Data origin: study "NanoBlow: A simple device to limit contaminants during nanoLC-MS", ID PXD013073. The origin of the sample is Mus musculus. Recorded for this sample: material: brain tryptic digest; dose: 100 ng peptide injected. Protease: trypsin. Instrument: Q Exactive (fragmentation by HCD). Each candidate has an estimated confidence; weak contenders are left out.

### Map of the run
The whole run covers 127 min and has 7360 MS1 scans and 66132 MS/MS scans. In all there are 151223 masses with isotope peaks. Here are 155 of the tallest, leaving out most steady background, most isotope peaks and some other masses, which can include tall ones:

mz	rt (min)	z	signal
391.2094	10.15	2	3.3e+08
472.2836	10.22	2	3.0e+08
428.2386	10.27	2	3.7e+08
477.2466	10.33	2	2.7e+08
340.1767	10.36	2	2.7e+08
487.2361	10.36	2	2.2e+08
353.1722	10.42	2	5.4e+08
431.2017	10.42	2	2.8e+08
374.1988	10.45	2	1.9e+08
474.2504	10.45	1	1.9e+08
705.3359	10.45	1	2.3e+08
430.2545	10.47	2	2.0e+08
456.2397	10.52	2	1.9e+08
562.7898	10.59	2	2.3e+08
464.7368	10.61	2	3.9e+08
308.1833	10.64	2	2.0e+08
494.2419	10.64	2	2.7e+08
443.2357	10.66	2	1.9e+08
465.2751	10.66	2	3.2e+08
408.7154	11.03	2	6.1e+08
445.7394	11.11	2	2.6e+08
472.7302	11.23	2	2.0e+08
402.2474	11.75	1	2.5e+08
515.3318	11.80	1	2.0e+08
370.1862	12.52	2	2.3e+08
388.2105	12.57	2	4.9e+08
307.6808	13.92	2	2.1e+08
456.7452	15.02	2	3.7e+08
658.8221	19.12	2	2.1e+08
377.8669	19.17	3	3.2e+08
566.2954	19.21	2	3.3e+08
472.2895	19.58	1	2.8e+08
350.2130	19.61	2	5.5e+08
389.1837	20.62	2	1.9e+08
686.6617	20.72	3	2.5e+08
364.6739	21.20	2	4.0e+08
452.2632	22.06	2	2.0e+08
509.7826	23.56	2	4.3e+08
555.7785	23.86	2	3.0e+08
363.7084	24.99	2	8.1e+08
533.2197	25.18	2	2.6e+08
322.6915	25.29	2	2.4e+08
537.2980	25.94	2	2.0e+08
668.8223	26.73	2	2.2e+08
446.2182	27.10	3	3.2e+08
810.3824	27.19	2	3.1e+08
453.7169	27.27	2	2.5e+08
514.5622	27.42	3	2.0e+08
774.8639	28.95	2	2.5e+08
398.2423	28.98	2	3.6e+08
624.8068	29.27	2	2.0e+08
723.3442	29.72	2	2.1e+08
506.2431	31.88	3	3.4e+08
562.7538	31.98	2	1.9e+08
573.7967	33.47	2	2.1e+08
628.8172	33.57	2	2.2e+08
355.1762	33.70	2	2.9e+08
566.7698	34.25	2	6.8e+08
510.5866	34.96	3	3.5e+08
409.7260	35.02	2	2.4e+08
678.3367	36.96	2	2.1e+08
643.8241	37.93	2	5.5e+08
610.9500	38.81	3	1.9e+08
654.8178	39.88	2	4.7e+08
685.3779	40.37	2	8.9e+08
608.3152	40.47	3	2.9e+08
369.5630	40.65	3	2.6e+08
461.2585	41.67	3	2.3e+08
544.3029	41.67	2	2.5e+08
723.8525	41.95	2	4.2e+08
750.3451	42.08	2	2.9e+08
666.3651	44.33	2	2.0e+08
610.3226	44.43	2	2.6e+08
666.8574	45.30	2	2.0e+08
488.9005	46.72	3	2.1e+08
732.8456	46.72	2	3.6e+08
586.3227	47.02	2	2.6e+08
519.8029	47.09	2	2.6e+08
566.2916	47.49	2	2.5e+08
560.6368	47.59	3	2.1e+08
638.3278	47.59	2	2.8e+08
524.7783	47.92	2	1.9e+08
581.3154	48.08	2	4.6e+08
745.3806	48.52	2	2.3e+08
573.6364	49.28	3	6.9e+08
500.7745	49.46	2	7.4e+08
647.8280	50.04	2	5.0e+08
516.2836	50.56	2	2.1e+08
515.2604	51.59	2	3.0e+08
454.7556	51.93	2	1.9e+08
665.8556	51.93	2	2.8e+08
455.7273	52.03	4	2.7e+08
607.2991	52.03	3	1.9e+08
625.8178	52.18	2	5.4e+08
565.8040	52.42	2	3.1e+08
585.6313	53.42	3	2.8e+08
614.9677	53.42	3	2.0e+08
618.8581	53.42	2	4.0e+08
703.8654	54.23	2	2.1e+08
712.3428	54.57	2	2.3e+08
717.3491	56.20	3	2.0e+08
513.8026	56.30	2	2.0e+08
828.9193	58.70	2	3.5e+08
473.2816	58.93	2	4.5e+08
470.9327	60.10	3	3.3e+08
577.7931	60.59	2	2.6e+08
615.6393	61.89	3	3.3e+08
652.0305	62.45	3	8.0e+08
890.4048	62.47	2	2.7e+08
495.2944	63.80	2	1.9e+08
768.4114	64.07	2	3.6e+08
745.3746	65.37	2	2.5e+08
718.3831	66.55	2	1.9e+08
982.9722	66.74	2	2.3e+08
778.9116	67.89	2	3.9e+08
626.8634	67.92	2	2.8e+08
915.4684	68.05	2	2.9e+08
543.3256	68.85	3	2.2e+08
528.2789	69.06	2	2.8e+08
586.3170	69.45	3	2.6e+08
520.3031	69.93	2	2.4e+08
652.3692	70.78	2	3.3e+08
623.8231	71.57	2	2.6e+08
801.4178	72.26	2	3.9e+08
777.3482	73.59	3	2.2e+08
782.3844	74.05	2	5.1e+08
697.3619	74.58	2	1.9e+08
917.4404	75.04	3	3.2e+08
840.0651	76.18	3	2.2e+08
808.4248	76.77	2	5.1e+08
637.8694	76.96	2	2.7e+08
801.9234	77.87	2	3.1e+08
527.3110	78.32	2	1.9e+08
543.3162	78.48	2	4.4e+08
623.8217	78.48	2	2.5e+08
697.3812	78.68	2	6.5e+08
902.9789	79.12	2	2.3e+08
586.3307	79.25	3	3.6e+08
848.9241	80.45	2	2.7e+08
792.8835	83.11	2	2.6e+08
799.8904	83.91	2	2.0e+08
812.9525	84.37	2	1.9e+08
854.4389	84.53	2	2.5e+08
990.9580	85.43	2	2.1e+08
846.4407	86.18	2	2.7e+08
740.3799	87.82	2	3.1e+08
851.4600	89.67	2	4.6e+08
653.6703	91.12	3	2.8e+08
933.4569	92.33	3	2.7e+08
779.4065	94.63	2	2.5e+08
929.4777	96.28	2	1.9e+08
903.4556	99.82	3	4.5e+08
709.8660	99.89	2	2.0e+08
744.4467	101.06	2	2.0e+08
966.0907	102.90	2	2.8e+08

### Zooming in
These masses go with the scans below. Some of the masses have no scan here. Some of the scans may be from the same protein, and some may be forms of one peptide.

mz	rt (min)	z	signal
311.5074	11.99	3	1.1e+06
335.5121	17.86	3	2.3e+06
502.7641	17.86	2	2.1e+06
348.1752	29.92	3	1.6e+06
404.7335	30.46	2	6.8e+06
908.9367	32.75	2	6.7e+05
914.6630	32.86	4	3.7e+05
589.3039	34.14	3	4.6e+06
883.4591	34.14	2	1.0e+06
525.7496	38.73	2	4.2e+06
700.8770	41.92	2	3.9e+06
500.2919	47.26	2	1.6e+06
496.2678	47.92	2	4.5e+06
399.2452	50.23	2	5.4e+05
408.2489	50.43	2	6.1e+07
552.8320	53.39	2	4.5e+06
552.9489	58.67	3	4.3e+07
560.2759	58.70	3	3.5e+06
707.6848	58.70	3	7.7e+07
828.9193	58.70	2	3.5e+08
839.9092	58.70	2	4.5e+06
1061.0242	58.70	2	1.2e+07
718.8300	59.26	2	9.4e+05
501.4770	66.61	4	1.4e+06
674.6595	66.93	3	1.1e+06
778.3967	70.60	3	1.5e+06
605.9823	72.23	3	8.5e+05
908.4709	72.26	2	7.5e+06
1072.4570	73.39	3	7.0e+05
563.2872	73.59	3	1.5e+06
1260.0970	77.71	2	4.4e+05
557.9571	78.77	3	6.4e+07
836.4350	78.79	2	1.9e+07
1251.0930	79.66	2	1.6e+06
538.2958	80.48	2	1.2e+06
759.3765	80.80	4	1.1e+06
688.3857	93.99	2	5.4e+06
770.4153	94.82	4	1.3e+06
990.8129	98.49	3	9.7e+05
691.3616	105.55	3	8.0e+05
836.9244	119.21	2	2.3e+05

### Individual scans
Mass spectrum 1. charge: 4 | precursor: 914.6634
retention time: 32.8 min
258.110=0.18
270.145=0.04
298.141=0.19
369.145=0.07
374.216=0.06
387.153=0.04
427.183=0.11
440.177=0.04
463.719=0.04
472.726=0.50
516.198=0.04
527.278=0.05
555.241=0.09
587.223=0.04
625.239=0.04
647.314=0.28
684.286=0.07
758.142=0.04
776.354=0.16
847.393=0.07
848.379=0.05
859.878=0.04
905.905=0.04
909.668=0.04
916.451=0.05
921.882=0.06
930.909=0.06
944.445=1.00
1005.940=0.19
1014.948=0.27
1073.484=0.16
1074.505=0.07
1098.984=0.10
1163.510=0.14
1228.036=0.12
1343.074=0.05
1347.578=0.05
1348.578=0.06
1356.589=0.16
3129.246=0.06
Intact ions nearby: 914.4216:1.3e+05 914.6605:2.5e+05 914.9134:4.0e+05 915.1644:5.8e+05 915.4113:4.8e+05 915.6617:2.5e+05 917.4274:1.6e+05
Ions assigned: b2 = 258.110, int EPA = 298.141, b3-H2O = 369.145, y3 = 374.216, b3 = 387.153, int PAEE = 427.183, b4-H2O = 440.177, y9-H2O²⁺ = 463.719, y9²⁺ = 472.726, int EEQE = 516.198, int PAEEQ = 555.241, b5 = 587.223, y6 = 647.314, int PAEEQE = 684.286, y7 = 776.354, y8 = 847.393, b16²⁺ = 930.909, y9 = 944.445, b18-H2O²⁺ = 1005.940, b18²⁺ = 1014.948, y10 = 1073.484, b20²⁺ = 1098.984, b21²⁺ = 1163.510, b22²⁺ = 1228.036, b24-H2O²⁺ = 1347.578, b24²⁺ = 1356.589
Matches: {"EQEAEKVDEEEGEKTEPAPAEEQEPAEGTDQAR": 0.90}
From: A-kinase anchor protein 12 (Akap12, Q9WTQ5)

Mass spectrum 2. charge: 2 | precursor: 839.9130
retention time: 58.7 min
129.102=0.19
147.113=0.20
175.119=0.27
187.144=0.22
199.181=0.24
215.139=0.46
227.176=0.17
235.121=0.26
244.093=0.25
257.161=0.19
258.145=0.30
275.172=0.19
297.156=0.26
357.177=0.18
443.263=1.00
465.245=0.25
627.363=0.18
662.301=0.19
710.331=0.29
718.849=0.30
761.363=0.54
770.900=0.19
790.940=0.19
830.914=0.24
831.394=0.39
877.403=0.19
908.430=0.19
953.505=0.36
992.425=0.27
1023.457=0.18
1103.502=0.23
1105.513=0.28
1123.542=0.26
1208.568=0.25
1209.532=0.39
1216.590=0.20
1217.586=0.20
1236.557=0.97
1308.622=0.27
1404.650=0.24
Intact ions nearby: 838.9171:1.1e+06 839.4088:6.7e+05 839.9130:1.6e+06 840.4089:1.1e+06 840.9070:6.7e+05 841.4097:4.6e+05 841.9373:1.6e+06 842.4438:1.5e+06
Ions assigned: y1-H2O = 129.102, y1 = 147.113, a2 = 215.139, y2-H2O = 257.161, y2-NH3 = 258.145, y2 = 275.172, int PAQ = 297.156, y4 = 443.263, y13-NH3²⁺ = 710.331, y13²⁺ = 718.849, p-H2O²⁺ = 830.914, p-NH3²⁺ = 831.394, b8 = 877.403, b9 = 992.425, b10 = 1105.513, y10 = 1123.542, a11 = 1208.568, b11 = 1236.557, y12 = 1308.622, b13 = 1404.650
Matches: {"LEQGQAIDDLMPAQK + a sodium ion in place of a proton (+21.982 Da) (site open)": 0.90}
From: Creatine kinase B-type (Ckb, Q04447)

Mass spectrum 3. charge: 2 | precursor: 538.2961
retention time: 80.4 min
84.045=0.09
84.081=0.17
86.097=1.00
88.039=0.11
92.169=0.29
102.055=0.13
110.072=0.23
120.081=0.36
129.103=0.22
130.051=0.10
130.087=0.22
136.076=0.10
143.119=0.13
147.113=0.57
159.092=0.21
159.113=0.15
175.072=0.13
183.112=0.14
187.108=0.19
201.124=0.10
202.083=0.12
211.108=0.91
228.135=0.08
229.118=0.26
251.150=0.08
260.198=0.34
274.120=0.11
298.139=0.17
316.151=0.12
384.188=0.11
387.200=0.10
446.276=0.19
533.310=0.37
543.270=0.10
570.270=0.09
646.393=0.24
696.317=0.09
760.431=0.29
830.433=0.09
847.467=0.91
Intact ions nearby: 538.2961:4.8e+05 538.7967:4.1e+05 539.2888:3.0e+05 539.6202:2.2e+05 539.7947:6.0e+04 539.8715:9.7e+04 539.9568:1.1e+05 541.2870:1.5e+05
Ions assigned: imm. K-NH3 = 84.081, imm. L/I = 86.097, a1 = 102.055, y1-H2O = 129.103, b1 = 130.051, y1-NH3 = 130.087, y1 = 147.113, imm. W = 159.092, int VS-CO = 159.113, int VS = 187.108, a2 = 201.124, int SN = 202.083, b2-H2O = 211.108, int NL = 228.135, b2 = 229.118, y2 = 260.198, int SW = 274.120, b3-H2O = 298.139, b3 = 316.151, int LSW = 387.200, y3 = 446.276, y4 = 533.310, b5 = 543.270, y5 = 646.393, y6 = 760.431, y7-NH3 = 830.433, y7 = 847.467
Matches: {"(ac)-SVSNLSWLK": 0.99}
From: Oxidation resistance protein 1 (Oxr1, Q4KMM3)

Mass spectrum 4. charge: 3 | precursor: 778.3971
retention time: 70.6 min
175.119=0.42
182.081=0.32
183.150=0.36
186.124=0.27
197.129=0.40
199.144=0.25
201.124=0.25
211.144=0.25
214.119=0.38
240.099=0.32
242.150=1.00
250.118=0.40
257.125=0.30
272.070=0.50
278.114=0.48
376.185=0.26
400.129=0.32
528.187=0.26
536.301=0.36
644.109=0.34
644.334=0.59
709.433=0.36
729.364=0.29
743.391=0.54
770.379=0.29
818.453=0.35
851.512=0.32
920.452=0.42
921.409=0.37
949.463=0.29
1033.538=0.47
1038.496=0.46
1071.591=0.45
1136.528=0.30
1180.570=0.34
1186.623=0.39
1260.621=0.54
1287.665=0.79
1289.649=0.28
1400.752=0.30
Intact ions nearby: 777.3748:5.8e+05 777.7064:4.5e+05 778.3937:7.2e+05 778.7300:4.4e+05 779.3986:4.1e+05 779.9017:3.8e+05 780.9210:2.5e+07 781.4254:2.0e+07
Ions assigned: b2 = 242.150, y10²⁺ = 536.301, y12²⁺ = 644.334, y6 = 709.433, y8 = 851.512, y10 = 1071.591, y11 = 1186.623, y12 = 1287.665, y13 = 1400.752
Matches: {"LQQQC(cam)QFITDGYAAHLAQLK": 0.90}
From: Membrane-associated phosphatidylinositol transfer protein 2 (Pitpnm2, Q6ZPQ6)

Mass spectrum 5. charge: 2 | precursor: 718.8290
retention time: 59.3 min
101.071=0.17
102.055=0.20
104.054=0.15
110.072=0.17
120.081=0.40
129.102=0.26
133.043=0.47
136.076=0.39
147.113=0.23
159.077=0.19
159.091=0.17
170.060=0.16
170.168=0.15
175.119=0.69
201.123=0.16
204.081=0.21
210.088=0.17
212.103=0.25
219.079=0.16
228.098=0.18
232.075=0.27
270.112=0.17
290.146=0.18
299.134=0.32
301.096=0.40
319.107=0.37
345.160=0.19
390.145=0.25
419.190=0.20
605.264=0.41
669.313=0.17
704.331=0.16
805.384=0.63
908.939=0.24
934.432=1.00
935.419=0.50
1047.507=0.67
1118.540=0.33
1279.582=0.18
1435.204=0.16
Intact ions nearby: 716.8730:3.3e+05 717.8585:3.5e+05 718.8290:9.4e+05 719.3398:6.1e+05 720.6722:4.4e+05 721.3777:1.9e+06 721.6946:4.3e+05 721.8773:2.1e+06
Ions assigned: imm. E = 102.055, imm. C(cam) = 133.043, b2 = 159.077, imm. W = 159.091, y1 = 175.119, int TV = 201.123, int C(cam)A-CO = 204.081, int C(cam)A = 232.075, y2 = 290.146, b3-H2O = 301.096, b3 = 319.107, int C(cam)AL = 345.160, b4 = 390.145, y3 = 419.190, y4 = 605.264, y5 = 704.331, y6 = 805.384, y7 = 934.432, y8 = 1047.507, y9 = 1118.540
Matches: {"ASC(cam)ALETVWEDR": 0.99}
From: Elongation factor 1-delta (Eef1d, A0A0R4J1E2)

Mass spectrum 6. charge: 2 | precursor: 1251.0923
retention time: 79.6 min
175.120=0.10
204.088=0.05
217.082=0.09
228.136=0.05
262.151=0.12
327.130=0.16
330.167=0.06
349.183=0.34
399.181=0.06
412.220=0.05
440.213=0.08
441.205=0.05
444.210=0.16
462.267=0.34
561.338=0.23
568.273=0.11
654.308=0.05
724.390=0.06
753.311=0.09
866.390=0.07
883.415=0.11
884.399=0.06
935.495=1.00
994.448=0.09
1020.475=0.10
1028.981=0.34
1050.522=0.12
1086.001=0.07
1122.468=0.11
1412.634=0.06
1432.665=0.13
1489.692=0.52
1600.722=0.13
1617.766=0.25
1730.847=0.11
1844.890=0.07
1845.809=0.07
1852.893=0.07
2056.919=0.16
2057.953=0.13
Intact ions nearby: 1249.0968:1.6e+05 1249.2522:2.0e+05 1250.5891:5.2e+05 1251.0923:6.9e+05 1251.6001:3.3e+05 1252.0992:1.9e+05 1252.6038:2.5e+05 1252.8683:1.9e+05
Ions assigned: y1 = 175.120, b2 = 217.082, int LN = 228.136, y2 = 262.151, int NPD = 327.130, b3 = 330.167, y3 = 349.183, int DLNP = 440.213, b4 = 444.210, y4 = 462.267, y5 = 561.338, b7-NH3 = 753.311, b8-NH3 = 866.390, b8 = 883.415, y8 = 935.495, b9 = 994.448, y19-H2O²⁺ = 1020.475, y9 = 1050.522, y13-H2O = 1432.665, y14-H2O = 1489.692, y15-H2O = 1600.722, y19 = 2057.953
Matches: {"TDLNPDNLQ(-nh3)GGDDLDPNYVLSSR": 0.60, "TDLNPDN(-nh3)LQGGDDLDPNYVLSSR": 0.10}
These differ only in where the modification sits.
From: Creatine kinase B-type (Ckb, Q04447), if the peptide is right

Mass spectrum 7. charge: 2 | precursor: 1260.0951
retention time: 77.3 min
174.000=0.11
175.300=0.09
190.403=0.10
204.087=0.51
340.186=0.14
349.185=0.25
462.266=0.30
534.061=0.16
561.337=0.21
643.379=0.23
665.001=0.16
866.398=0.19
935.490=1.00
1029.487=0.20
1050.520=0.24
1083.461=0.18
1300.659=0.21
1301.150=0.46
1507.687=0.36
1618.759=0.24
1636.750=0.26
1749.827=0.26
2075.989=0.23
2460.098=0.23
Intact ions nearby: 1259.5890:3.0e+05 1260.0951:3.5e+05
Ions assigned: y3 = 349.185, y4 = 462.266, y5 = 561.337, b8-NH3 = 866.398, y8 = 935.490, y19-H2O²⁺ = 1029.487, y9 = 1050.520, y14 = 1507.687, y15-H2O = 1618.759, y15 = 1636.750, y16 = 1749.827, y19 = 2075.989
Matches: {"TDLNPDNLQ(deam)GGDDLDPNYVLSSR": 0.70, "TDLNPDNLQGGDDLDPNYVLSSR picked at isotope +1": 0.15}
The 1 Da shift has two readings: isotope or deamidation.
From: Creatine kinase B-type (Ckb, Q04447)

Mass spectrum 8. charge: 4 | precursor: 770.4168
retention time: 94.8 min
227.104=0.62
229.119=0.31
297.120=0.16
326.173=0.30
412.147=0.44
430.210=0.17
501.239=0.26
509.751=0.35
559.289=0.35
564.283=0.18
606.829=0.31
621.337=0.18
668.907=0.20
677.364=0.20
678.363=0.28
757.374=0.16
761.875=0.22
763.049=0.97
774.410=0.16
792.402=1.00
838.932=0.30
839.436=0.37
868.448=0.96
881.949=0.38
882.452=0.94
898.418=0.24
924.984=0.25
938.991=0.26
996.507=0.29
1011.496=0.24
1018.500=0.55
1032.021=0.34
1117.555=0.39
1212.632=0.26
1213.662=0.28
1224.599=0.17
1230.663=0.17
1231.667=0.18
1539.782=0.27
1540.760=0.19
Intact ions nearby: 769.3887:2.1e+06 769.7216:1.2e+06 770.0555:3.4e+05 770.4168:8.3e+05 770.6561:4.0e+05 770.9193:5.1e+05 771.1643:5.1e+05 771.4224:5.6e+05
Ions assigned: int PE = 227.104, int DL = 229.119, int PEV = 326.173, int PAFN = 430.210, b10-NH3²⁺ = 501.239, b10²⁺ = 509.751, b11²⁺ = 559.289, b12-H2O²⁺ = 606.829, b6 = 621.337, b7 = 678.363, y15-NH3²⁺ = 761.875, b8 = 792.402, y17²⁺ = 868.448, y9 = 898.418, y18²⁺ = 924.984, y10 = 1011.496, b10 = 1018.500, b11 = 1117.555, b12-H2O = 1212.632, y12 = 1224.599, b12 = 1230.663, b12+i = 1231.667, y15 = 1539.782
Matches: {"HIADLAGNPEVILPVPAFNVINGGSH(cam)AGNK": 0.35}
From: Alpha-enolase (Eno1, P17182), if the peptide is right

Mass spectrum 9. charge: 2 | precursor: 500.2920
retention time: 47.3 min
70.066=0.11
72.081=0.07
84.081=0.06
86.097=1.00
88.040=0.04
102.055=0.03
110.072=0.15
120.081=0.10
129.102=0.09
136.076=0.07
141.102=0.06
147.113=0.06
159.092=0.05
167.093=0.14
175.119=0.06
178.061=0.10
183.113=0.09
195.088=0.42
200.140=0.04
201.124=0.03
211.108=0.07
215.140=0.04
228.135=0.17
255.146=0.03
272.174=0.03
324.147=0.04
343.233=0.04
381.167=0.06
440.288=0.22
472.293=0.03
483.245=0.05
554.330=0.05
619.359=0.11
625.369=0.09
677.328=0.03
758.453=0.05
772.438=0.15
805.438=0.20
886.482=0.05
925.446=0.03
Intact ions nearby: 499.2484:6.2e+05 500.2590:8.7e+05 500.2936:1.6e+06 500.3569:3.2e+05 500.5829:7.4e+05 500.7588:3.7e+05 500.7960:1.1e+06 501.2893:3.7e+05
Ions assigned: imm. P = 70.066, imm. V = 72.081, imm. K-NH3 = 84.081, imm. L/I = 86.097, imm. F = 120.081, y1-H2O = 129.102, y1 = 147.113, a2 = 200.140, b2-NH3 = 211.108, b2 = 228.135, y3 = 343.233, y4 = 440.288, y5 = 554.330, y6 = 625.369, y7 = 772.438, y8 = 886.482
Matches: {"LNFANPPVK": 0.99}
From: Dual specificity mitogen-activated protein kinase kinase 4 (Map2k4, P47809)

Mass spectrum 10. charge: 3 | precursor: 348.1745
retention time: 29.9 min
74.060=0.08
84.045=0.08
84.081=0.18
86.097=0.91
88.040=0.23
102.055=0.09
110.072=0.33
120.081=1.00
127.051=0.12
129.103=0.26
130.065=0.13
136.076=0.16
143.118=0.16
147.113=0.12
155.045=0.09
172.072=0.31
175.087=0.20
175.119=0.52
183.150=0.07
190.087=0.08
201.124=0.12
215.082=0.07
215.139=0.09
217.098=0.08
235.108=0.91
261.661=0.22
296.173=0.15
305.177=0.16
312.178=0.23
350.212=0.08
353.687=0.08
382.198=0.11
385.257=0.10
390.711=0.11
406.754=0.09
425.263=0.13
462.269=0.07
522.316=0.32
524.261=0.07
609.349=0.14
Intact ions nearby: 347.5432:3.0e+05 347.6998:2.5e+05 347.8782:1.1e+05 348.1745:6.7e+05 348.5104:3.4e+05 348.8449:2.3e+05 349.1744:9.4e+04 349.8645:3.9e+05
Ions assigned: imm. L/I = 86.097, a1 = 88.040, imm. H = 110.072, imm. F = 120.081, int GN = 172.072, y1 = 175.119, a2 = 235.108, y4²⁺ = 261.661, y5-H2O²⁺ = 296.173, y5²⁺ = 305.177, y2 = 312.178, y6-NH3²⁺ = 353.687, y7-NH3²⁺ = 382.198, y7²⁺ = 390.711, y3 = 425.263, y4 = 522.316, y5 = 609.349
Matches: {"DFGNSPLHR": 0.99}
From: Polypyrimidine tract-binding protein 2 (Ptbp2, Q91Z31)

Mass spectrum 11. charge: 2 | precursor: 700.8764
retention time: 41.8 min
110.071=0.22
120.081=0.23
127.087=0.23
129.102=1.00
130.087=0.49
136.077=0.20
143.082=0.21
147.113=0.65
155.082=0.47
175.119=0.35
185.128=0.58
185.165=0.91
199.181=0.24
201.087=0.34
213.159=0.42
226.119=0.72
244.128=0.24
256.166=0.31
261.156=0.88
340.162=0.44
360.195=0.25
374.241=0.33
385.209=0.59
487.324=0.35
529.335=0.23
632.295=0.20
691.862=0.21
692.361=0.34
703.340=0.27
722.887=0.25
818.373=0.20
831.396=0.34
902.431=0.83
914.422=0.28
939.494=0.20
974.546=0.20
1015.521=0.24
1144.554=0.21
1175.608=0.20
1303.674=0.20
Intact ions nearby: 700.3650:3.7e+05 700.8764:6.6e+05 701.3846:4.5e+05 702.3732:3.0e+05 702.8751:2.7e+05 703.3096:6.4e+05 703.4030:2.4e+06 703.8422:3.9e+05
Ions assigned: a2 = 127.087, y1-H2O = 129.102, y1-NH3 = 130.087, y1 = 147.113, b2 = 155.082, int VL-CO = 185.165, int VL = 213.159, b3 = 226.119, y2-NH3 = 244.128, y2 = 261.156, b4 = 340.162, y3 = 374.241, y4 = 487.324, p-H2O²⁺ = 691.862, p-NH3²⁺ = 692.361, b10 = 914.422, y9 = 974.546, y13 = 1303.674
Matches: {"PGANSTTDAVLLNK": 0.99}
From: Inositol 1,4,5-trisphosphate-gated calcium channel ITPR1 (Itpr1, P11881)

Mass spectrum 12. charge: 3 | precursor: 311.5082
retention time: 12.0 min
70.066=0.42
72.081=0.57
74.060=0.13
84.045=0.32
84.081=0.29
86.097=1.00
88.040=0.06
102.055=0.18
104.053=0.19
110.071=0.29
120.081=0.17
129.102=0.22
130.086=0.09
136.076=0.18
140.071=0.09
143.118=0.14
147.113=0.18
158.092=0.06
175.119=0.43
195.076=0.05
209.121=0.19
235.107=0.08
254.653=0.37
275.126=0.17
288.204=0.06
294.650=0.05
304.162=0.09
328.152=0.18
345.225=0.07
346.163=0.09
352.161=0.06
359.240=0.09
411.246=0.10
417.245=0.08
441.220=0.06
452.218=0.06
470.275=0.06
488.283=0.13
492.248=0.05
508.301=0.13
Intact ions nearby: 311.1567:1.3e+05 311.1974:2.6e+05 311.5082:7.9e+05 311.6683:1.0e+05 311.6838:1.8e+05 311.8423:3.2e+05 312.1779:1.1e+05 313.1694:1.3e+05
Ions assigned: imm. V = 72.081, imm. E-H2O = 84.045, imm. L/I = 86.097, imm. E = 102.055, imm. H = 110.071, y1-NH3 = 158.092, y1 = 175.119, b2 = 275.126, y2 = 288.204, b3-H2O = 328.152, b3 = 346.163, y3 = 359.240, y4-H2O = 470.275, y4 = 488.283
Matches: {"HHAVEALR": 0.99}
From: Elongation factor 1-delta (Eef1d, A0A0R4J1E2)

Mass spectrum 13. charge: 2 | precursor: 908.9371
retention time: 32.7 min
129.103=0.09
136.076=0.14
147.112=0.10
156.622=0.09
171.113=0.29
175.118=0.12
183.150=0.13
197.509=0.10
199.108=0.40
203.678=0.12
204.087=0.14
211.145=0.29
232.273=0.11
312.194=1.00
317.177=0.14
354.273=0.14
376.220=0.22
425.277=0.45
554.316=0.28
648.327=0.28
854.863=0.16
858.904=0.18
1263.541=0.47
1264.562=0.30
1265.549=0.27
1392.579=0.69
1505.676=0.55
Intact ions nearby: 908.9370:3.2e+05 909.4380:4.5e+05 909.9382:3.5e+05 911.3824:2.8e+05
Ions assigned: y1-H2O = 129.103, y1 = 147.112, a2 = 171.113, int PI-CO = 183.150, b2 = 199.108, int PI = 211.145, b3 = 312.194, y3 = 376.220, b4 = 425.277, b5 = 554.316, y6 = 648.327, y11 = 1263.541, y12 = 1392.579, y13 = 1505.676
Matches: {"TPIIEEEQNN(deam)SANTQK": 0.45, "TPIIEEEQN(deam)NSANTQK": 0.20, "TPIIEEEQ(deam)NNSANTQK": 0.15, "TPIIEEEQNNSAN(deam)TQK": 0.05}
These differ only in where the modification sits.
From: Oxidation resistance protein 1 (Oxr1, Q4KMM3)

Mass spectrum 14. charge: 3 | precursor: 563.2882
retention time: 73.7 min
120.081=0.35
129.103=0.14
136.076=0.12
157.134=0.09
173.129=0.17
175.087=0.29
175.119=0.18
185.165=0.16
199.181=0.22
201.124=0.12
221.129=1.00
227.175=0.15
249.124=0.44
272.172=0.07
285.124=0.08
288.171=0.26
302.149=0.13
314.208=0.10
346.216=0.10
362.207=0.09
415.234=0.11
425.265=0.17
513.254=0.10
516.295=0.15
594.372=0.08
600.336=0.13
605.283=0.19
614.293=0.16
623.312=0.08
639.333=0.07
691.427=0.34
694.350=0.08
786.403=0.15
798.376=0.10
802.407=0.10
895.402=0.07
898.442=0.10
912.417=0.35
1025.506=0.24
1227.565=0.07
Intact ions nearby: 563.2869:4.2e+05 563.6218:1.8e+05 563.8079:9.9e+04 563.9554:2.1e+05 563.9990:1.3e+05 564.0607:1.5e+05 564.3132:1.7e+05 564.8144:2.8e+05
Ions assigned: imm. F = 120.081, y1 = 175.119, a2 = 221.129, b2 = 249.124, int VW(ox) = 302.149, b3 = 362.207, int LVW(ox) = 415.234, y3 = 425.265, y8²⁺ = 513.254, y9-H2O²⁺ = 605.283, y9²⁺ = 614.293, y6 = 798.376, y7 = 912.417, y8 = 1025.506
Matches: {"TFLVW(ox)INEEDHLR": 0.90}
From: Creatine kinase B-type (Ckb, Q04447)

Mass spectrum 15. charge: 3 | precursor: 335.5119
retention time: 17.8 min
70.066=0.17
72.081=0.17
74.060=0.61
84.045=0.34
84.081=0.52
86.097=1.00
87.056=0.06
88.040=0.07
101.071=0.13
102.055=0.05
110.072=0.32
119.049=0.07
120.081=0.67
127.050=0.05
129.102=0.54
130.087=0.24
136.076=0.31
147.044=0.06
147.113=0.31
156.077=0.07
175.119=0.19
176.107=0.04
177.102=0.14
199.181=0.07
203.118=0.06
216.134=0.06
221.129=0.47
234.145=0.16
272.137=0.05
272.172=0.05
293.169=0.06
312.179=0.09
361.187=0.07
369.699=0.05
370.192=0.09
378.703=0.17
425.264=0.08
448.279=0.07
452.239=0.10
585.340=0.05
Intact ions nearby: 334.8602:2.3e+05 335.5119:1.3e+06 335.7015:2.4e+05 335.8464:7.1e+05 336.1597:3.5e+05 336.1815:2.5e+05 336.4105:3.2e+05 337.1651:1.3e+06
Ions assigned: y1²⁺ = 74.060, imm. K-NH3 = 84.081, imm. L/I = 86.097, imm. N = 87.056, imm. H = 110.072, imm. F = 120.081, y1-H2O = 129.102, y1-NH3 = 130.087, y1 = 147.113, y2-H2O = 216.134, a2 = 221.129, y2 = 234.145, y5²⁺ = 293.169, y7-H2O²⁺ = 369.699, y7-NH3²⁺ = 370.192, y7²⁺ = 378.703, y4 = 448.279, y8²⁺ = 452.239, y5 = 585.340
Matches: {"TFGNHTLSK": 0.99}
From: Oxidation resistance protein 1 (Oxr1, Q4KMM3)

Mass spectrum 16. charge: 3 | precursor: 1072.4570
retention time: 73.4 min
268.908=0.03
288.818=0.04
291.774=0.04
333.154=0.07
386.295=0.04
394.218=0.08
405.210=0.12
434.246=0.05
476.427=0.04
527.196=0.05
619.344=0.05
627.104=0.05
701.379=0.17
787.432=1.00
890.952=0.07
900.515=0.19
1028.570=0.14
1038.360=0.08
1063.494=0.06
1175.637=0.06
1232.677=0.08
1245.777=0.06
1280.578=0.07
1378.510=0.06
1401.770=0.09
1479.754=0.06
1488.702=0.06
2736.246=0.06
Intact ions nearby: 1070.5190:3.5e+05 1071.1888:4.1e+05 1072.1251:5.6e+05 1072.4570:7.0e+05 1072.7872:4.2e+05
Ions assigned: int GFQ = 333.154, y7²⁺ = 394.218, y3 = 405.210, y5 = 619.344, y7 = 787.432, y8 = 900.515, y9 = 1028.570, y10 = 1175.637, y11 = 1232.677
Matches: {"VC(cam)SSM(ox)DDNDGPGEEESEEGFQIPATITER": 0.90}
From: non-specific serine/threonine protein kinase (Dclk1, Q8BQN2)

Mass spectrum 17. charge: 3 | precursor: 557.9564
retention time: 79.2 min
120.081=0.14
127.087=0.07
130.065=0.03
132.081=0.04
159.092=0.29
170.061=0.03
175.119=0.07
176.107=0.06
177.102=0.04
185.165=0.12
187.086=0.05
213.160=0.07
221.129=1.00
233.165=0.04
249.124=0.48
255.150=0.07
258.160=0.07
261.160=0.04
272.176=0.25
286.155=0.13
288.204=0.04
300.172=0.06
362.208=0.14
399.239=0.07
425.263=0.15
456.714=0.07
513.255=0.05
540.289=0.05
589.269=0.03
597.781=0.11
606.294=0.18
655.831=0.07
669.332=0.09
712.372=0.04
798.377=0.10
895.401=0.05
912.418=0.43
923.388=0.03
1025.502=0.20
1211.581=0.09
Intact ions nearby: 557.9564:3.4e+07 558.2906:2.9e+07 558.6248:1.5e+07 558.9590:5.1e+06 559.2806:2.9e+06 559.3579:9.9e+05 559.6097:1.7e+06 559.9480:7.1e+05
Against scan 14, this peptide measures about 16.00 Da lighter. The peaks in common include scan 14's b2, b3, y1, y3, y6, y7, y8 and y8²⁺. Shifted by that mass, divided by the ion's charge: that scan's y9²⁺ to 606.294.
Ions assigned: imm. F = 120.081, imm. W = 159.092, y1 = 175.119, int LV-CO = 185.165, int LV = 213.160, a2 = 221.129, int FL-CO = 233.165, b2 = 249.124, int VW-CO = 258.160, int FL = 261.160, int WI-CO = 272.176, int VW = 286.155, y2 = 288.204, int WI = 300.172, b3 = 362.208, int LVW = 399.239, y3 = 425.263, y7²⁺ = 456.714, y8²⁺ = 513.255, y4 = 540.289, y9-NH3²⁺ = 597.781, y9²⁺ = 606.294, y10²⁺ = 655.831, y5 = 669.332, y11²⁺ = 712.372, y6 = 798.377, y7 = 912.418, y8 = 1025.502, y9 = 1211.581
Matches: {"TFLVWINEEDHLR": 0.99}
From: Creatine kinase B-type (Ckb, Q04447)

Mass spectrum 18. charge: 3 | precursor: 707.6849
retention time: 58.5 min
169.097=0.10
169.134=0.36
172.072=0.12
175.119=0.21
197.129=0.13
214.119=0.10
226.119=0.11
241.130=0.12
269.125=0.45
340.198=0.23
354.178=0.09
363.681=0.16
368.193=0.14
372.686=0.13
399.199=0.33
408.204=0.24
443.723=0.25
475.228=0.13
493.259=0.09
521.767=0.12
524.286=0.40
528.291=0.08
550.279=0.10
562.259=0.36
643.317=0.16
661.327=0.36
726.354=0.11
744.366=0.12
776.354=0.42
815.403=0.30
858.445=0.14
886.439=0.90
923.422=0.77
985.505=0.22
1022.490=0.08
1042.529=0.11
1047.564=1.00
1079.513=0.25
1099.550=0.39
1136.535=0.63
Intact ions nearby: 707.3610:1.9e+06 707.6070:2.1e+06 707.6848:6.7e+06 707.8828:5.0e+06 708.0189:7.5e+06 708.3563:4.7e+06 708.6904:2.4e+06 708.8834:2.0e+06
Ions assigned: y1 = 175.119, int GGV = 214.119, b8-H2O²⁺ = 363.681, b8²⁺ = 372.686, b9-H2O²⁺ = 399.199, b9²⁺ = 408.204, b10²⁺ = 443.723, y4 = 475.228, b11²⁺ = 493.259, b12²⁺ = 521.767, b6 = 528.291, b13²⁺ = 550.279, y5 = 562.259, b7 = 643.317, y6 = 661.327, b8-H2O = 726.354, b8 = 744.366, y7 = 776.354, b9 = 815.403, a10 = 858.445, b10 = 886.439, y8 = 923.422, b11 = 985.505, y9 = 1022.490, b12 = 1042.529, y10 = 1079.513, b13 = 1099.550, y11 = 1136.535
Matches: {"RGTGGVDTAAVGGVFDVSNADR": 0.99}
From: Creatine kinase B-type (Ckb, Q04447)

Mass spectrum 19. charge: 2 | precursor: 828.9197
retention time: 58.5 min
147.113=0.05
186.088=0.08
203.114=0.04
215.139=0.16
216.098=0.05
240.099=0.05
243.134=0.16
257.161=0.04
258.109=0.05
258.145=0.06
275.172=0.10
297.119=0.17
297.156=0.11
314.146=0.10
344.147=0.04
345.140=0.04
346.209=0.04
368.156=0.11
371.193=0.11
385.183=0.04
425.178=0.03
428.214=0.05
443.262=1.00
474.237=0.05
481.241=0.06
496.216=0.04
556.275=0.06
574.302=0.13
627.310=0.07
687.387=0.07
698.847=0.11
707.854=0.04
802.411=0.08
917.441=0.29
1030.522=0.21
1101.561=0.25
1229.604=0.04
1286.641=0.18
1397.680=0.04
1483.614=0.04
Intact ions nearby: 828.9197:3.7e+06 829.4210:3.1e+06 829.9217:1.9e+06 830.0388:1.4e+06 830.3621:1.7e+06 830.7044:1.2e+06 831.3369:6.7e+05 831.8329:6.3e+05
Relative to scan 2, the neutral mass is about 21.99 Da lighter. Recurring here: scan 2's y1, y2 and y4. Shifted by that mass, divided by the ion's charge: that scan's y10 to 1101.561, y12 to 1286.641, y13²⁺ to 707.854.
Ions assigned: y1 = 147.113, int QG = 186.088, a2 = 215.139, int EQ-H2O = 240.099, b2 = 243.134, y2-H2O = 257.161, int EQ = 258.109, y2-NH3 = 258.145, y2 = 275.172, int PAQ = 297.156, int QGQ = 314.146, int IDD = 344.147, y3 = 346.209, b3 = 371.193, int QGQA = 385.183, b4 = 428.214, y4 = 443.262, b5 = 556.275, y5 = 574.302, b6 = 627.310, y6 = 687.387, y13-H2O²⁺ = 698.847, y13²⁺ = 707.854, y7 = 802.411, y8 = 917.441, y9 = 1030.522, y10 = 1101.561, y12 = 1286.641, y13-NH3 = 1397.680
Matches: {"LEQGQAIDDLMPAQK": 0.99}
From: Creatine kinase B-type (Ckb, Q04447)

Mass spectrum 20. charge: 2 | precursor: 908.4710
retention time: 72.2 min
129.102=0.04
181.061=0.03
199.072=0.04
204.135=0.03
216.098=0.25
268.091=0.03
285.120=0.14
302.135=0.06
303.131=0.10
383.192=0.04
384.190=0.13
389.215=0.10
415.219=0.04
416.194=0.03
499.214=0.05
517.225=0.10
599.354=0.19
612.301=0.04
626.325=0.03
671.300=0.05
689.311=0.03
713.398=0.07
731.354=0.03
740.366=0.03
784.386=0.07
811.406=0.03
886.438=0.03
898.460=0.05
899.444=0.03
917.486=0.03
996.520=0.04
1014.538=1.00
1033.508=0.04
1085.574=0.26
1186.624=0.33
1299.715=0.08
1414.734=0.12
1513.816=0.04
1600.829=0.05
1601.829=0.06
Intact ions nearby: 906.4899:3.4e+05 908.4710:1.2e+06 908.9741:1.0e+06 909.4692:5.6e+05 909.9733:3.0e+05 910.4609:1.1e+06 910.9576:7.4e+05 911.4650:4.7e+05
Ions assigned: y1-H2O = 129.102, b2-NH3 = 199.072, y2 = 204.135, b2 = 216.098, b3-H2O = 285.120, int SVD = 302.135, b3 = 303.131, b4-H2O = 384.190, y5 = 389.215, int SVDI = 415.219, int PGFN = 416.194, b5-H2O = 499.214, b5 = 517.225, y7 = 599.354, b6-H2O = 612.301, y8 = 713.398, b7 = 731.354, b8-H2O = 784.386, b9 = 899.444, y10 = 917.486, y11 = 1014.538, y12 = 1085.574, y13 = 1186.624, y14 = 1299.715, y15 = 1414.734, y16 = 1513.816, y17 = 1600.829, y17+i = 1601.829
Matches: {"SQSVDITAPGFNPLGGAGK": 0.99}
From: Oxidation resistance protein 1 (Oxr1, Q4KMM3)

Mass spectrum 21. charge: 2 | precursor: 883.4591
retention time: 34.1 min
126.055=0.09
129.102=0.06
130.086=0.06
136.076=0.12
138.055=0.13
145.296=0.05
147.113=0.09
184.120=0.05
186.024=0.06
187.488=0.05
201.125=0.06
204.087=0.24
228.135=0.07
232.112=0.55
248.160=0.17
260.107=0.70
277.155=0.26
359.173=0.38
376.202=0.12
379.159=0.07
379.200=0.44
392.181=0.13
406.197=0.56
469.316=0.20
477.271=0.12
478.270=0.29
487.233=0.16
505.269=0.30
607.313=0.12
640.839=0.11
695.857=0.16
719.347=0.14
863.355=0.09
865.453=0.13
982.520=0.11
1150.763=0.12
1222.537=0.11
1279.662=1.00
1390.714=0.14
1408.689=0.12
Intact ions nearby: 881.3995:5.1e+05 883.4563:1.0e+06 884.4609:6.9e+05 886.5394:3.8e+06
Ions assigned: y1-H2O = 129.102, y1-NH3 = 130.086, y1 = 147.113, int VQ = 228.135, a2 = 232.112, b2 = 260.107, b3 = 359.173, y4 = 469.316, b4 = 487.233, y13-NH3²⁺ = 695.857, y12 = 1279.662
Matches: {"C(cam)VVQPEAGDLNNPPKK": 0.90}
From: Inositol 1,4,5-trisphosphate-gated calcium channel ITPR1 (Itpr1, P11881)

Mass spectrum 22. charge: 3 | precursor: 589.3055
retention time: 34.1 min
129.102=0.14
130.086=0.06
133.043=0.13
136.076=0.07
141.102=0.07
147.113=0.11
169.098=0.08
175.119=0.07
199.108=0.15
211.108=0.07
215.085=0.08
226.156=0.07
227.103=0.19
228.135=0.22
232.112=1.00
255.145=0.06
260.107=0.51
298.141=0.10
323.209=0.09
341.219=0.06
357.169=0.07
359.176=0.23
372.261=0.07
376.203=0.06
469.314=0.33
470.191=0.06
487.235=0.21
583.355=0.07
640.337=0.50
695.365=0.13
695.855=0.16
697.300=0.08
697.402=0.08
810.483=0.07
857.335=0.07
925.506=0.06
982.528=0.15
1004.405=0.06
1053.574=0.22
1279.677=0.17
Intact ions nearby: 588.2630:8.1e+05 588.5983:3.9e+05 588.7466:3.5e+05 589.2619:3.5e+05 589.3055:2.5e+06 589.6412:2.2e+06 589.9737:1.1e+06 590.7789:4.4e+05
Same neutral mass as scan 21, in a different charge state and at about the same time. Recurring here: scan 21's b2, b3, b4, y1, y4 and y12.
Ions assigned: y1-H2O = 129.102, y1-NH3 = 130.086, a1 = 133.043, y1 = 147.113, int PE-CO = 199.108, int PK = 226.156, int PE = 227.103, int VQ = 228.135, a2 = 232.112, b2 = 260.107, int PEA = 298.141, int PPK = 323.209, b3 = 359.176, y3 = 372.261, y4 = 469.314, int PEAGD = 470.191, b4 = 487.235, y5 = 583.355, y12²⁺ = 640.337, y13-H2O²⁺ = 695.365, y13-NH3²⁺ = 695.855, y6 = 697.402, y7 = 810.483, y8 = 925.506, y9 = 982.528, y10 = 1053.574, y12 = 1279.677
Matches: {"C(cam)VVQPEAGDLNNPPKK": 0.99}
From: Inositol 1,4,5-trisphosphate-gated calcium channel ITPR1 (Itpr1, P11881)

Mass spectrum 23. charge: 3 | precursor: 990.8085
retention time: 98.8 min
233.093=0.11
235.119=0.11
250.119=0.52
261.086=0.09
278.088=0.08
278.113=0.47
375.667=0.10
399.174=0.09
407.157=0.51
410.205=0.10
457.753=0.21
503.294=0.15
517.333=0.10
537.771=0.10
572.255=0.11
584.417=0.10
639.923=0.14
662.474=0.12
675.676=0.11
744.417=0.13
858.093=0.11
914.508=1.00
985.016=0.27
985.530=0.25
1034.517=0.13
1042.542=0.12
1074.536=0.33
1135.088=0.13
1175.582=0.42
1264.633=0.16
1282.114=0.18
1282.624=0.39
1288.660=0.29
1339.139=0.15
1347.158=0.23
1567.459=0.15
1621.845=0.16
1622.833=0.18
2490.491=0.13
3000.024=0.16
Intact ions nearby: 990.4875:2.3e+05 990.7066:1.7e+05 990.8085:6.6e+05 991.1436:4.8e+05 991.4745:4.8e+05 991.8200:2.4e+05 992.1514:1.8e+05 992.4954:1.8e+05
Ions assigned: int PH = 235.119, a2 = 250.119, b2-NH3 = 261.086, b2 = 278.113, b3 = 407.157, y9²⁺ = 457.753, y5 = 503.294, y10²⁺ = 537.771, y9 = 914.508, y18²⁺ = 985.016, y19²⁺ = 1042.542, y10 = 1074.536, y11 = 1175.582, y22²⁺ = 1282.624, y12 = 1288.660, y23²⁺ = 1347.158, y15 = 1621.845
Matches: {"NYEFM(ox)WN(deam)PHLGYILTC(cam)PSNLGTGLR": 0.60, "NYEFMW(ox)N(deam)PHLGYILTC(cam)PSNLGTGLR": 0.15, "NYEFM(ox)WNPHLGYILTC(cam)PSNLGTGLR picked at isotope +1": 0.10}
From: Creatine kinase B-type (Ckb, Q04447)

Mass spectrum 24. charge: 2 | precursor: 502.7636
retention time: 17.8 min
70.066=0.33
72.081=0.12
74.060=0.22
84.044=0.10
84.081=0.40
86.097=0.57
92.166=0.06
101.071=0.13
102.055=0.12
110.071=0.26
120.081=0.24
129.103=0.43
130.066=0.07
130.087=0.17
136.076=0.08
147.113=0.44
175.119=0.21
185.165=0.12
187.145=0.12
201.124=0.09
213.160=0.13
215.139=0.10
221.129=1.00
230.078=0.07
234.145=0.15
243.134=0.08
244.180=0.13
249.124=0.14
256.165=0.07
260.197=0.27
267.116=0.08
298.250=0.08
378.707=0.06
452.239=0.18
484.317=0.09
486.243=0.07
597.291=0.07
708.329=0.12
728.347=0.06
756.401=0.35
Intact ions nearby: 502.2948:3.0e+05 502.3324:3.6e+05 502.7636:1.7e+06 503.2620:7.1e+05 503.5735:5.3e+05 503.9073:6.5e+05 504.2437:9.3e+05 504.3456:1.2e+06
The same neutral mass as scan 15, in a different charge state and at about the same time. Shared peaks include that scan's y1, y2, y7²⁺ and y8²⁺.
Ions assigned: a1 = 74.060, imm. K-NH3 = 84.081, imm. L/I = 86.097, imm. H = 110.071, imm. F = 120.081, y1-H2O = 129.103, y1-NH3 = 130.087, y1 = 147.113, int TL-CO = 187.145, int LS = 201.124, int TL = 215.139, a2 = 221.129, y2 = 234.145, b2 = 249.124, y7²⁺ = 378.707, y8²⁺ = 452.239, y7 = 756.401
Matches: {"TFGNHTLSK": 0.99}
From: Oxidation resistance protein 1 (Oxr1, Q4KMM3)

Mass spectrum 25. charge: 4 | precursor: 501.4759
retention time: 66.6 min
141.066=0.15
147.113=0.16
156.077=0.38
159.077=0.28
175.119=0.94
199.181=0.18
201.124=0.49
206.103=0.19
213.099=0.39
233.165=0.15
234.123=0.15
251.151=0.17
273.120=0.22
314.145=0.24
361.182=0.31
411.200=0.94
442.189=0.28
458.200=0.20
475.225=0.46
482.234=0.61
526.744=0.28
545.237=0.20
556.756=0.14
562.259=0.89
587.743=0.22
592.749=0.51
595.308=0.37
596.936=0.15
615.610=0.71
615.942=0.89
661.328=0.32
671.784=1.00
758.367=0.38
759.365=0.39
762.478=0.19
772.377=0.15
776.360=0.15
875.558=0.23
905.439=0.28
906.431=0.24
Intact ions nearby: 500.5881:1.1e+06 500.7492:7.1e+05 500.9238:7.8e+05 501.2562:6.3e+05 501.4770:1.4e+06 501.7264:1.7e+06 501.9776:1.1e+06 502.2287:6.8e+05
Ions assigned: b2-H2O = 141.066, b2 = 159.077, y1 = 175.119, b4 = 273.120, y3 = 361.182, y4-NH3 = 458.200, y4 = 475.225, y5-NH3 = 545.237, y5 = 562.259, y11²⁺ = 587.743, y6 = 661.328
Matches: {"GTGGVDTAAVGGVFDVSNADR, carrying a calcium ion in place of two protons (+37.947 Da) at an undetermined site": 0.40}
From: Creatine kinase B-type (Ckb, Q04447), if the peptide is right

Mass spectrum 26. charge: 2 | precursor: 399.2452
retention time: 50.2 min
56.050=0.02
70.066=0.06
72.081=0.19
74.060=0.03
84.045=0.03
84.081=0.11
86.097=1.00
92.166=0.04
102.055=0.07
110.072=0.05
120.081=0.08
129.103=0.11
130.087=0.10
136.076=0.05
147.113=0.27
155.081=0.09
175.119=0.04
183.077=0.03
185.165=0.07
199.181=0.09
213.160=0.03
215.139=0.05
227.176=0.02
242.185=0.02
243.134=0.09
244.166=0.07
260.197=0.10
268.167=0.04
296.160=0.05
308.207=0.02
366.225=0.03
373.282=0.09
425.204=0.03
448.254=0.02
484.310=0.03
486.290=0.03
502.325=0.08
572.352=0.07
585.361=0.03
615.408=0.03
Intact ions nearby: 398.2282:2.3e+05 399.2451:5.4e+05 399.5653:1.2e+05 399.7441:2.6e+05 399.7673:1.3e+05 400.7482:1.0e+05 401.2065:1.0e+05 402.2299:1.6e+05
Ions assigned: a1 = 84.045, imm. K-NH3 = 84.081, imm. L/I = 86.097, imm. E = 102.055, y1-H2O = 129.103, y1-NH3 = 130.087, y1 = 147.113, a2 = 155.081, b2 = 183.077, int LL-CO = 199.181, int LE-CO = 215.139, int LL = 227.176, y2-H2O = 242.185, int LE = 243.134, y2 = 260.197, a3 = 268.167, b3 = 296.160, y5²⁺ = 308.207, y3 = 373.282, b4 = 425.204, y4-H2O = 484.310, y4 = 502.325, y5 = 615.408
Matches: {"E(-h2o)ALELLK": 0.85}
From: Alpha-enolase (Eno1, P17182) (or a close relative)

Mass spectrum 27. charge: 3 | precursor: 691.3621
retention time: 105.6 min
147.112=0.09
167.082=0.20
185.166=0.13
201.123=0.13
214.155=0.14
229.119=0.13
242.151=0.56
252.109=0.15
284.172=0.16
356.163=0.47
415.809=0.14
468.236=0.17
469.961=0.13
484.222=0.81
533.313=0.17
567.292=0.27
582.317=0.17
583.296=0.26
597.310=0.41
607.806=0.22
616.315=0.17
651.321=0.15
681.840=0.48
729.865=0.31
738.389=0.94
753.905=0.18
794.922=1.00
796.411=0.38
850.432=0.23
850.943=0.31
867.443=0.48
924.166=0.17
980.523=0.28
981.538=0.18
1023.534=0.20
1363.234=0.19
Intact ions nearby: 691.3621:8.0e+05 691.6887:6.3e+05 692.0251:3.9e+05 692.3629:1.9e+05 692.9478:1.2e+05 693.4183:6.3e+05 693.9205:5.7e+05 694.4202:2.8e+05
Ions assigned: y1 = 147.112, int LQ-CO = 214.155, int LQ = 242.151, int NH = 252.109, y2 = 284.172, b3 = 356.163, b4 = 484.222, y5 = 583.296, b5 = 597.310, y11-NH3²⁺ = 607.806, y11²⁺ = 616.315, y12²⁺ = 681.840, y13-NH3²⁺ = 729.865, y13²⁺ = 738.389, y14²⁺ = 794.922, y7 = 796.411, y8 = 867.443, y9 = 980.523
Matches: {"(pyro)-QMLQLLMNHLANVANNHK": 0.99}
From: Rho GTPase-activating protein 26 (Arhgap26, Q6ZQ82)

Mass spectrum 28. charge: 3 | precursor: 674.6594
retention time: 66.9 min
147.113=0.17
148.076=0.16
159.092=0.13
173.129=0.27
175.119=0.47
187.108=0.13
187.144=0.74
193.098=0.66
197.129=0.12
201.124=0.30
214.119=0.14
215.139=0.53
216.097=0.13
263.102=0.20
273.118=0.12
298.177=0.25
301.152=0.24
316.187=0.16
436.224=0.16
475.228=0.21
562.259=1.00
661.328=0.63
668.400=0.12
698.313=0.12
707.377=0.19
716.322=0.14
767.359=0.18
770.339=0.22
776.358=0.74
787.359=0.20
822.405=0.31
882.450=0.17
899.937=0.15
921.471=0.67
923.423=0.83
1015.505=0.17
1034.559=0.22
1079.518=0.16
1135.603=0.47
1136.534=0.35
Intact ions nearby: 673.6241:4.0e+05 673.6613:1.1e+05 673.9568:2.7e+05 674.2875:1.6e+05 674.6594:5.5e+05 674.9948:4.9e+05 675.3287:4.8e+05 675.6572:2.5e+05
Against scan 18, this peptide measures about 99.08 Da lighter. Shared peaks include scan 18's y1, y4, y5, y6, y7, y8, y10 and y11. Moved by the same mass: scan 18's b9 to 716.322 (b8 here), b10 to 787.359 (b9 here).
Ions assigned: y1 = 175.119, int VS = 187.108, int GGV = 214.119, b2 = 216.097, int FD = 263.102, b3 = 273.118, int VSN = 301.152, y4 = 475.228, y5 = 562.259, y6 = 661.328, b8-H2O = 698.313, b8 = 716.322, y7 = 776.358, b9 = 787.359, y8 = 923.423, y10 = 1079.518, y11 = 1136.534
Matches: {"(cam)-GTGGVDTAAVGGVFDVSNADR": 0.65, "GTGGVD(cam)TAAVGGVFDVSNADR": 0.10}
These differ only in where the modification sits.
From: Creatine kinase B-type (Ckb, Q04447), if the peptide is right

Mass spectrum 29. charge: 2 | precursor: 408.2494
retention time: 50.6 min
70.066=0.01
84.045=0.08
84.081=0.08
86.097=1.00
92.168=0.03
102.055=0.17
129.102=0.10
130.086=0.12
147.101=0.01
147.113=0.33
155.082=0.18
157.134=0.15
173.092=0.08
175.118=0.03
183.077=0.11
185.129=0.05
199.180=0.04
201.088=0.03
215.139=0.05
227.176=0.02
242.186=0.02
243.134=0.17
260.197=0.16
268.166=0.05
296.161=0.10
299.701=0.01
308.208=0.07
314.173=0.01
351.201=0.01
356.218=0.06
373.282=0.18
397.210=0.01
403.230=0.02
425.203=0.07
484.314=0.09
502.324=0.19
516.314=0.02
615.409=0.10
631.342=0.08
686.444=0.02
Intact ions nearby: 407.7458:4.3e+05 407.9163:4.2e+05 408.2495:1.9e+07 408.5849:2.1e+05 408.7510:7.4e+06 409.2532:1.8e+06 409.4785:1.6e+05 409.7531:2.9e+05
Compared with scan 26, the neutral mass is about 18.01 Da heavier. Recurring here: that scan's y1, y2, y3, y4, y5 and y5²⁺. Moved by the same mass: that scan's b2 to 201.088, b3 to 314.173.
Ions assigned: imm. E-H2O = 84.045, imm. K-NH3 = 84.081, imm. L/I = 86.097, a1 = 102.055, y1-H2O = 129.102, y1-NH3 = 130.086, y1 = 147.113, int AL-CO = 157.134, a2 = 173.092, b2-H2O = 183.077, int AL = 185.129, int LL-CO = 199.180, b2 = 201.088, int LE-CO = 215.139, int LL = 227.176, y2-H2O = 242.186, int LE = 243.134, y2 = 260.197, b3-H2O = 296.161, y5²⁺ = 308.208, b3 = 314.173, int LEL = 356.218, y3 = 373.282, b4-H2O = 425.203, y4-H2O = 484.314, y4 = 502.324, y5 = 615.409, y6 = 686.444
Matches: {"EALELLK": 0.95}
From: Alpha-enolase (Eno1, P17182) (or a close relative)

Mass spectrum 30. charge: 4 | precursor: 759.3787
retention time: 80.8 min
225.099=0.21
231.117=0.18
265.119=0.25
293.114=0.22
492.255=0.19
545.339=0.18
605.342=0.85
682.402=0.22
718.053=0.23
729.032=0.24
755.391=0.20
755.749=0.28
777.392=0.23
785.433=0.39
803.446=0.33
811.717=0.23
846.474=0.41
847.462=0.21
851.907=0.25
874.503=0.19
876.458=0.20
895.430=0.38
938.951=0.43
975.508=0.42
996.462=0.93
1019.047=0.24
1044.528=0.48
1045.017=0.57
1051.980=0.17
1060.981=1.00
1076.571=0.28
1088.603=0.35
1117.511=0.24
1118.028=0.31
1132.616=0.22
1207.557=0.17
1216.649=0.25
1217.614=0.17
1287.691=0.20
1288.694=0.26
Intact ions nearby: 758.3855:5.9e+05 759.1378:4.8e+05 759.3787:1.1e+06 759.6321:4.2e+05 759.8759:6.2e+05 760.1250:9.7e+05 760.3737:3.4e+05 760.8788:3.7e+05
Ions assigned: y5 = 545.339, y6 = 682.402, y15²⁺ = 847.462, y20²⁺ = 1132.616
Matches: {"SDSSTYELDTIQQHQAFLSSLHASVLR picked at isotope +1": 0.30, "SDSSTYELDTIQ(deam)QHQAFLSSLHASVLR": 0.20}
The 1 Da shift has two readings: isotope or deamidation.
From: Membrane-associated phosphatidylinositol transfer protein 2 (Pitpnm2, Q6ZPQ6), if the peptide is right

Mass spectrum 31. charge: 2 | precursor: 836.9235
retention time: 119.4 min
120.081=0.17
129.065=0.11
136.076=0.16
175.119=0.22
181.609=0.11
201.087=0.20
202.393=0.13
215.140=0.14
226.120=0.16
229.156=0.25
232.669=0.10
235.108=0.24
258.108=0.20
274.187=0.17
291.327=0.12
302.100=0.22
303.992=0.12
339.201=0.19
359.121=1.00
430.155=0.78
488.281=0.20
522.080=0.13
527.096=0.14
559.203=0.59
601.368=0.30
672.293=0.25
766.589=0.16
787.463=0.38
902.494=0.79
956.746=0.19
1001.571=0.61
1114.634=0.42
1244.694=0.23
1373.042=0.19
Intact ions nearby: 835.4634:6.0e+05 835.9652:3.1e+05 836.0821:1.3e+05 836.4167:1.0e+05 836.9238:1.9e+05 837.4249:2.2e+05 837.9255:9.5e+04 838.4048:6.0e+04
Ions assigned: y4 = 488.281, b5 = 559.203, y5 = 601.368, y6 = 787.463, y7 = 902.494, y9 = 1114.634
Matches: {"NENSNVLDWLMPLK": 0.90}
From: Sacsin (Sacs, Q9JLC8)

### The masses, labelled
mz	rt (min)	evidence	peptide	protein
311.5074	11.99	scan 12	HHAVEALR	Eef1d
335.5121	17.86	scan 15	TFGNHTLSK	Oxr1
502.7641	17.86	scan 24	TFGNHTLSK	Oxr1
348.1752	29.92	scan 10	DFGNSPLHR	Ptbp2
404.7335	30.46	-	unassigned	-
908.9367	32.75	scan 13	TPIIEEEQNN(deam)SANTQK (site uncertain)	Oxr1
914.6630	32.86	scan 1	EQEAEKVDEEEGEKTEPAPAEEQEPAEGTDQAR	Akap12
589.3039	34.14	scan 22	C(cam)VVQPEAGDLNNPPKK	Itpr1
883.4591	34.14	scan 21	C(cam)VVQPEAGDLNNPPKK	Itpr1
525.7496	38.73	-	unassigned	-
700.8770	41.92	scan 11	PGANSTTDAVLLNK	Itpr1
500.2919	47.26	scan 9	LNFANPPVK	Map2k4
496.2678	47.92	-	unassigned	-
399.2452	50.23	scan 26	E(-h2o)ALELLK	Eno1 (or a close relative)
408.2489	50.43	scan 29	EALELLK	Eno1 (or a close relative)
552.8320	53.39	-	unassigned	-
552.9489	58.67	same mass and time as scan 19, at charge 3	LEQGQAIDDLMPAQK	Ckb
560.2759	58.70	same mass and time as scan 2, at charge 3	LEQGQAIDDLMPAQK with a sodium ion in place of a proton (+21.982 Da) (unlocalised)	Ckb
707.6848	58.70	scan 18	RGTGGVDTAAVGGVFDVSNADR	Ckb
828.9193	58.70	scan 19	LEQGQAIDDLMPAQK	Ckb
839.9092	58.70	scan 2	LEQGQAIDDLMPAQK plus a sodium ion in place of a proton (+21.982 Da), site not determined	Ckb
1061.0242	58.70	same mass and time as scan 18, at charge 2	RGTGGVDTAAVGGVFDVSNADR	Ckb
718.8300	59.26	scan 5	ASC(cam)ALETVWEDR	Eef1d
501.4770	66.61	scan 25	GTGGVDTAAVGGVFDVSNADR, carrying a calcium ion in place of two protons (+37.947 Da) at an undetermined site (only a guess)	Ckb, if the peptide is right
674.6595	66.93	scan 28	(cam)-GTGGVDTAAVGGVFDVSNADR (uncertain)	Ckb, if the peptide is right
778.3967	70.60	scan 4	LQQQC(cam)QFITDGYAAHLAQLK	Pitpnm2
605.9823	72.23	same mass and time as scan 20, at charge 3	SQSVDITAPGFNPLGGAGK	Oxr1
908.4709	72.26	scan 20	SQSVDITAPGFNPLGGAGK	Oxr1
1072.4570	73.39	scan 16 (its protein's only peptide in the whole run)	VC(cam)SSM(ox)DDNDGPGEEESEEGFQIPATITER	Dclk1 (rests on one peptide)
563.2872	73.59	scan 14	TFLVW(ox)INEEDHLR	Ckb
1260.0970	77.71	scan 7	TDLNPDNLQ(deam)GGDDLDPNYVLSSR (uncertain)	Ckb
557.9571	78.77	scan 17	TFLVWINEEDHLR	Ckb
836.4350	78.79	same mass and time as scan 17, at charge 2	TFLVWINEEDHLR	Ckb
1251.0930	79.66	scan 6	TDLNPDNLQ(-nh3)GGDDLDPNYVLSSR (uncertain)	Ckb, if the peptide is right
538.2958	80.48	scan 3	(ac)-SVSNLSWLK	Oxr1
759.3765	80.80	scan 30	SDSSTYELDTIQQHQAFLSSLHASVLR picked at isotope +1 (only a guess)	Pitpnm2, if the peptide is right
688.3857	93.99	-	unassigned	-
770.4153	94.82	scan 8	HIADLAGNPEVILPVPAFNVINGGSH(cam)AGNK (only a guess)	Eno1, if the peptide is right
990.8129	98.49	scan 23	NYEFM(ox)WN(deam)PHLGYILTC(cam)PSNLGTGLR (modification uncertain)	Ckb
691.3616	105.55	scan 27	(pyro)-QMLQLLMNHLANVANNHK	Arhgap26
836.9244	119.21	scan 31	NENSNVLDWLMPLK	Sacs

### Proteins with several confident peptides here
- Scans 2, 7, 14, 17, 18, 19 and 23: 5 peptides of Creatine kinase B-type (Ckb, Q04447). These scans cover residues 108-130, 224-236, 268-292, 320-341 and 367-381 of its 381 residues. Scans 6, 25 and 28 may belong here too.
- Scans 3, 13, 15, 20 and 24: 4 peptides of Oxidation resistance protein 1 (Oxr1, Q4KMM3). These scans cover residues 2-10, 13-31, 44-59 and 843-851 of its 866 residues.
- Scans 5 and 12: 2 peptides of Elongation factor 1-delta (Eef1d, A0A0R4J1E2). These scans cover residues 6-17 and 342-349 of its 660 residues.
- Scans 11, 21 and 22: 2 peptides of Inositol 1,4,5-trisphosphate-gated calcium channel ITPR1 (Itpr1, P11881). These scans cover residues 37-52 and 78-91 of its 2749 residues.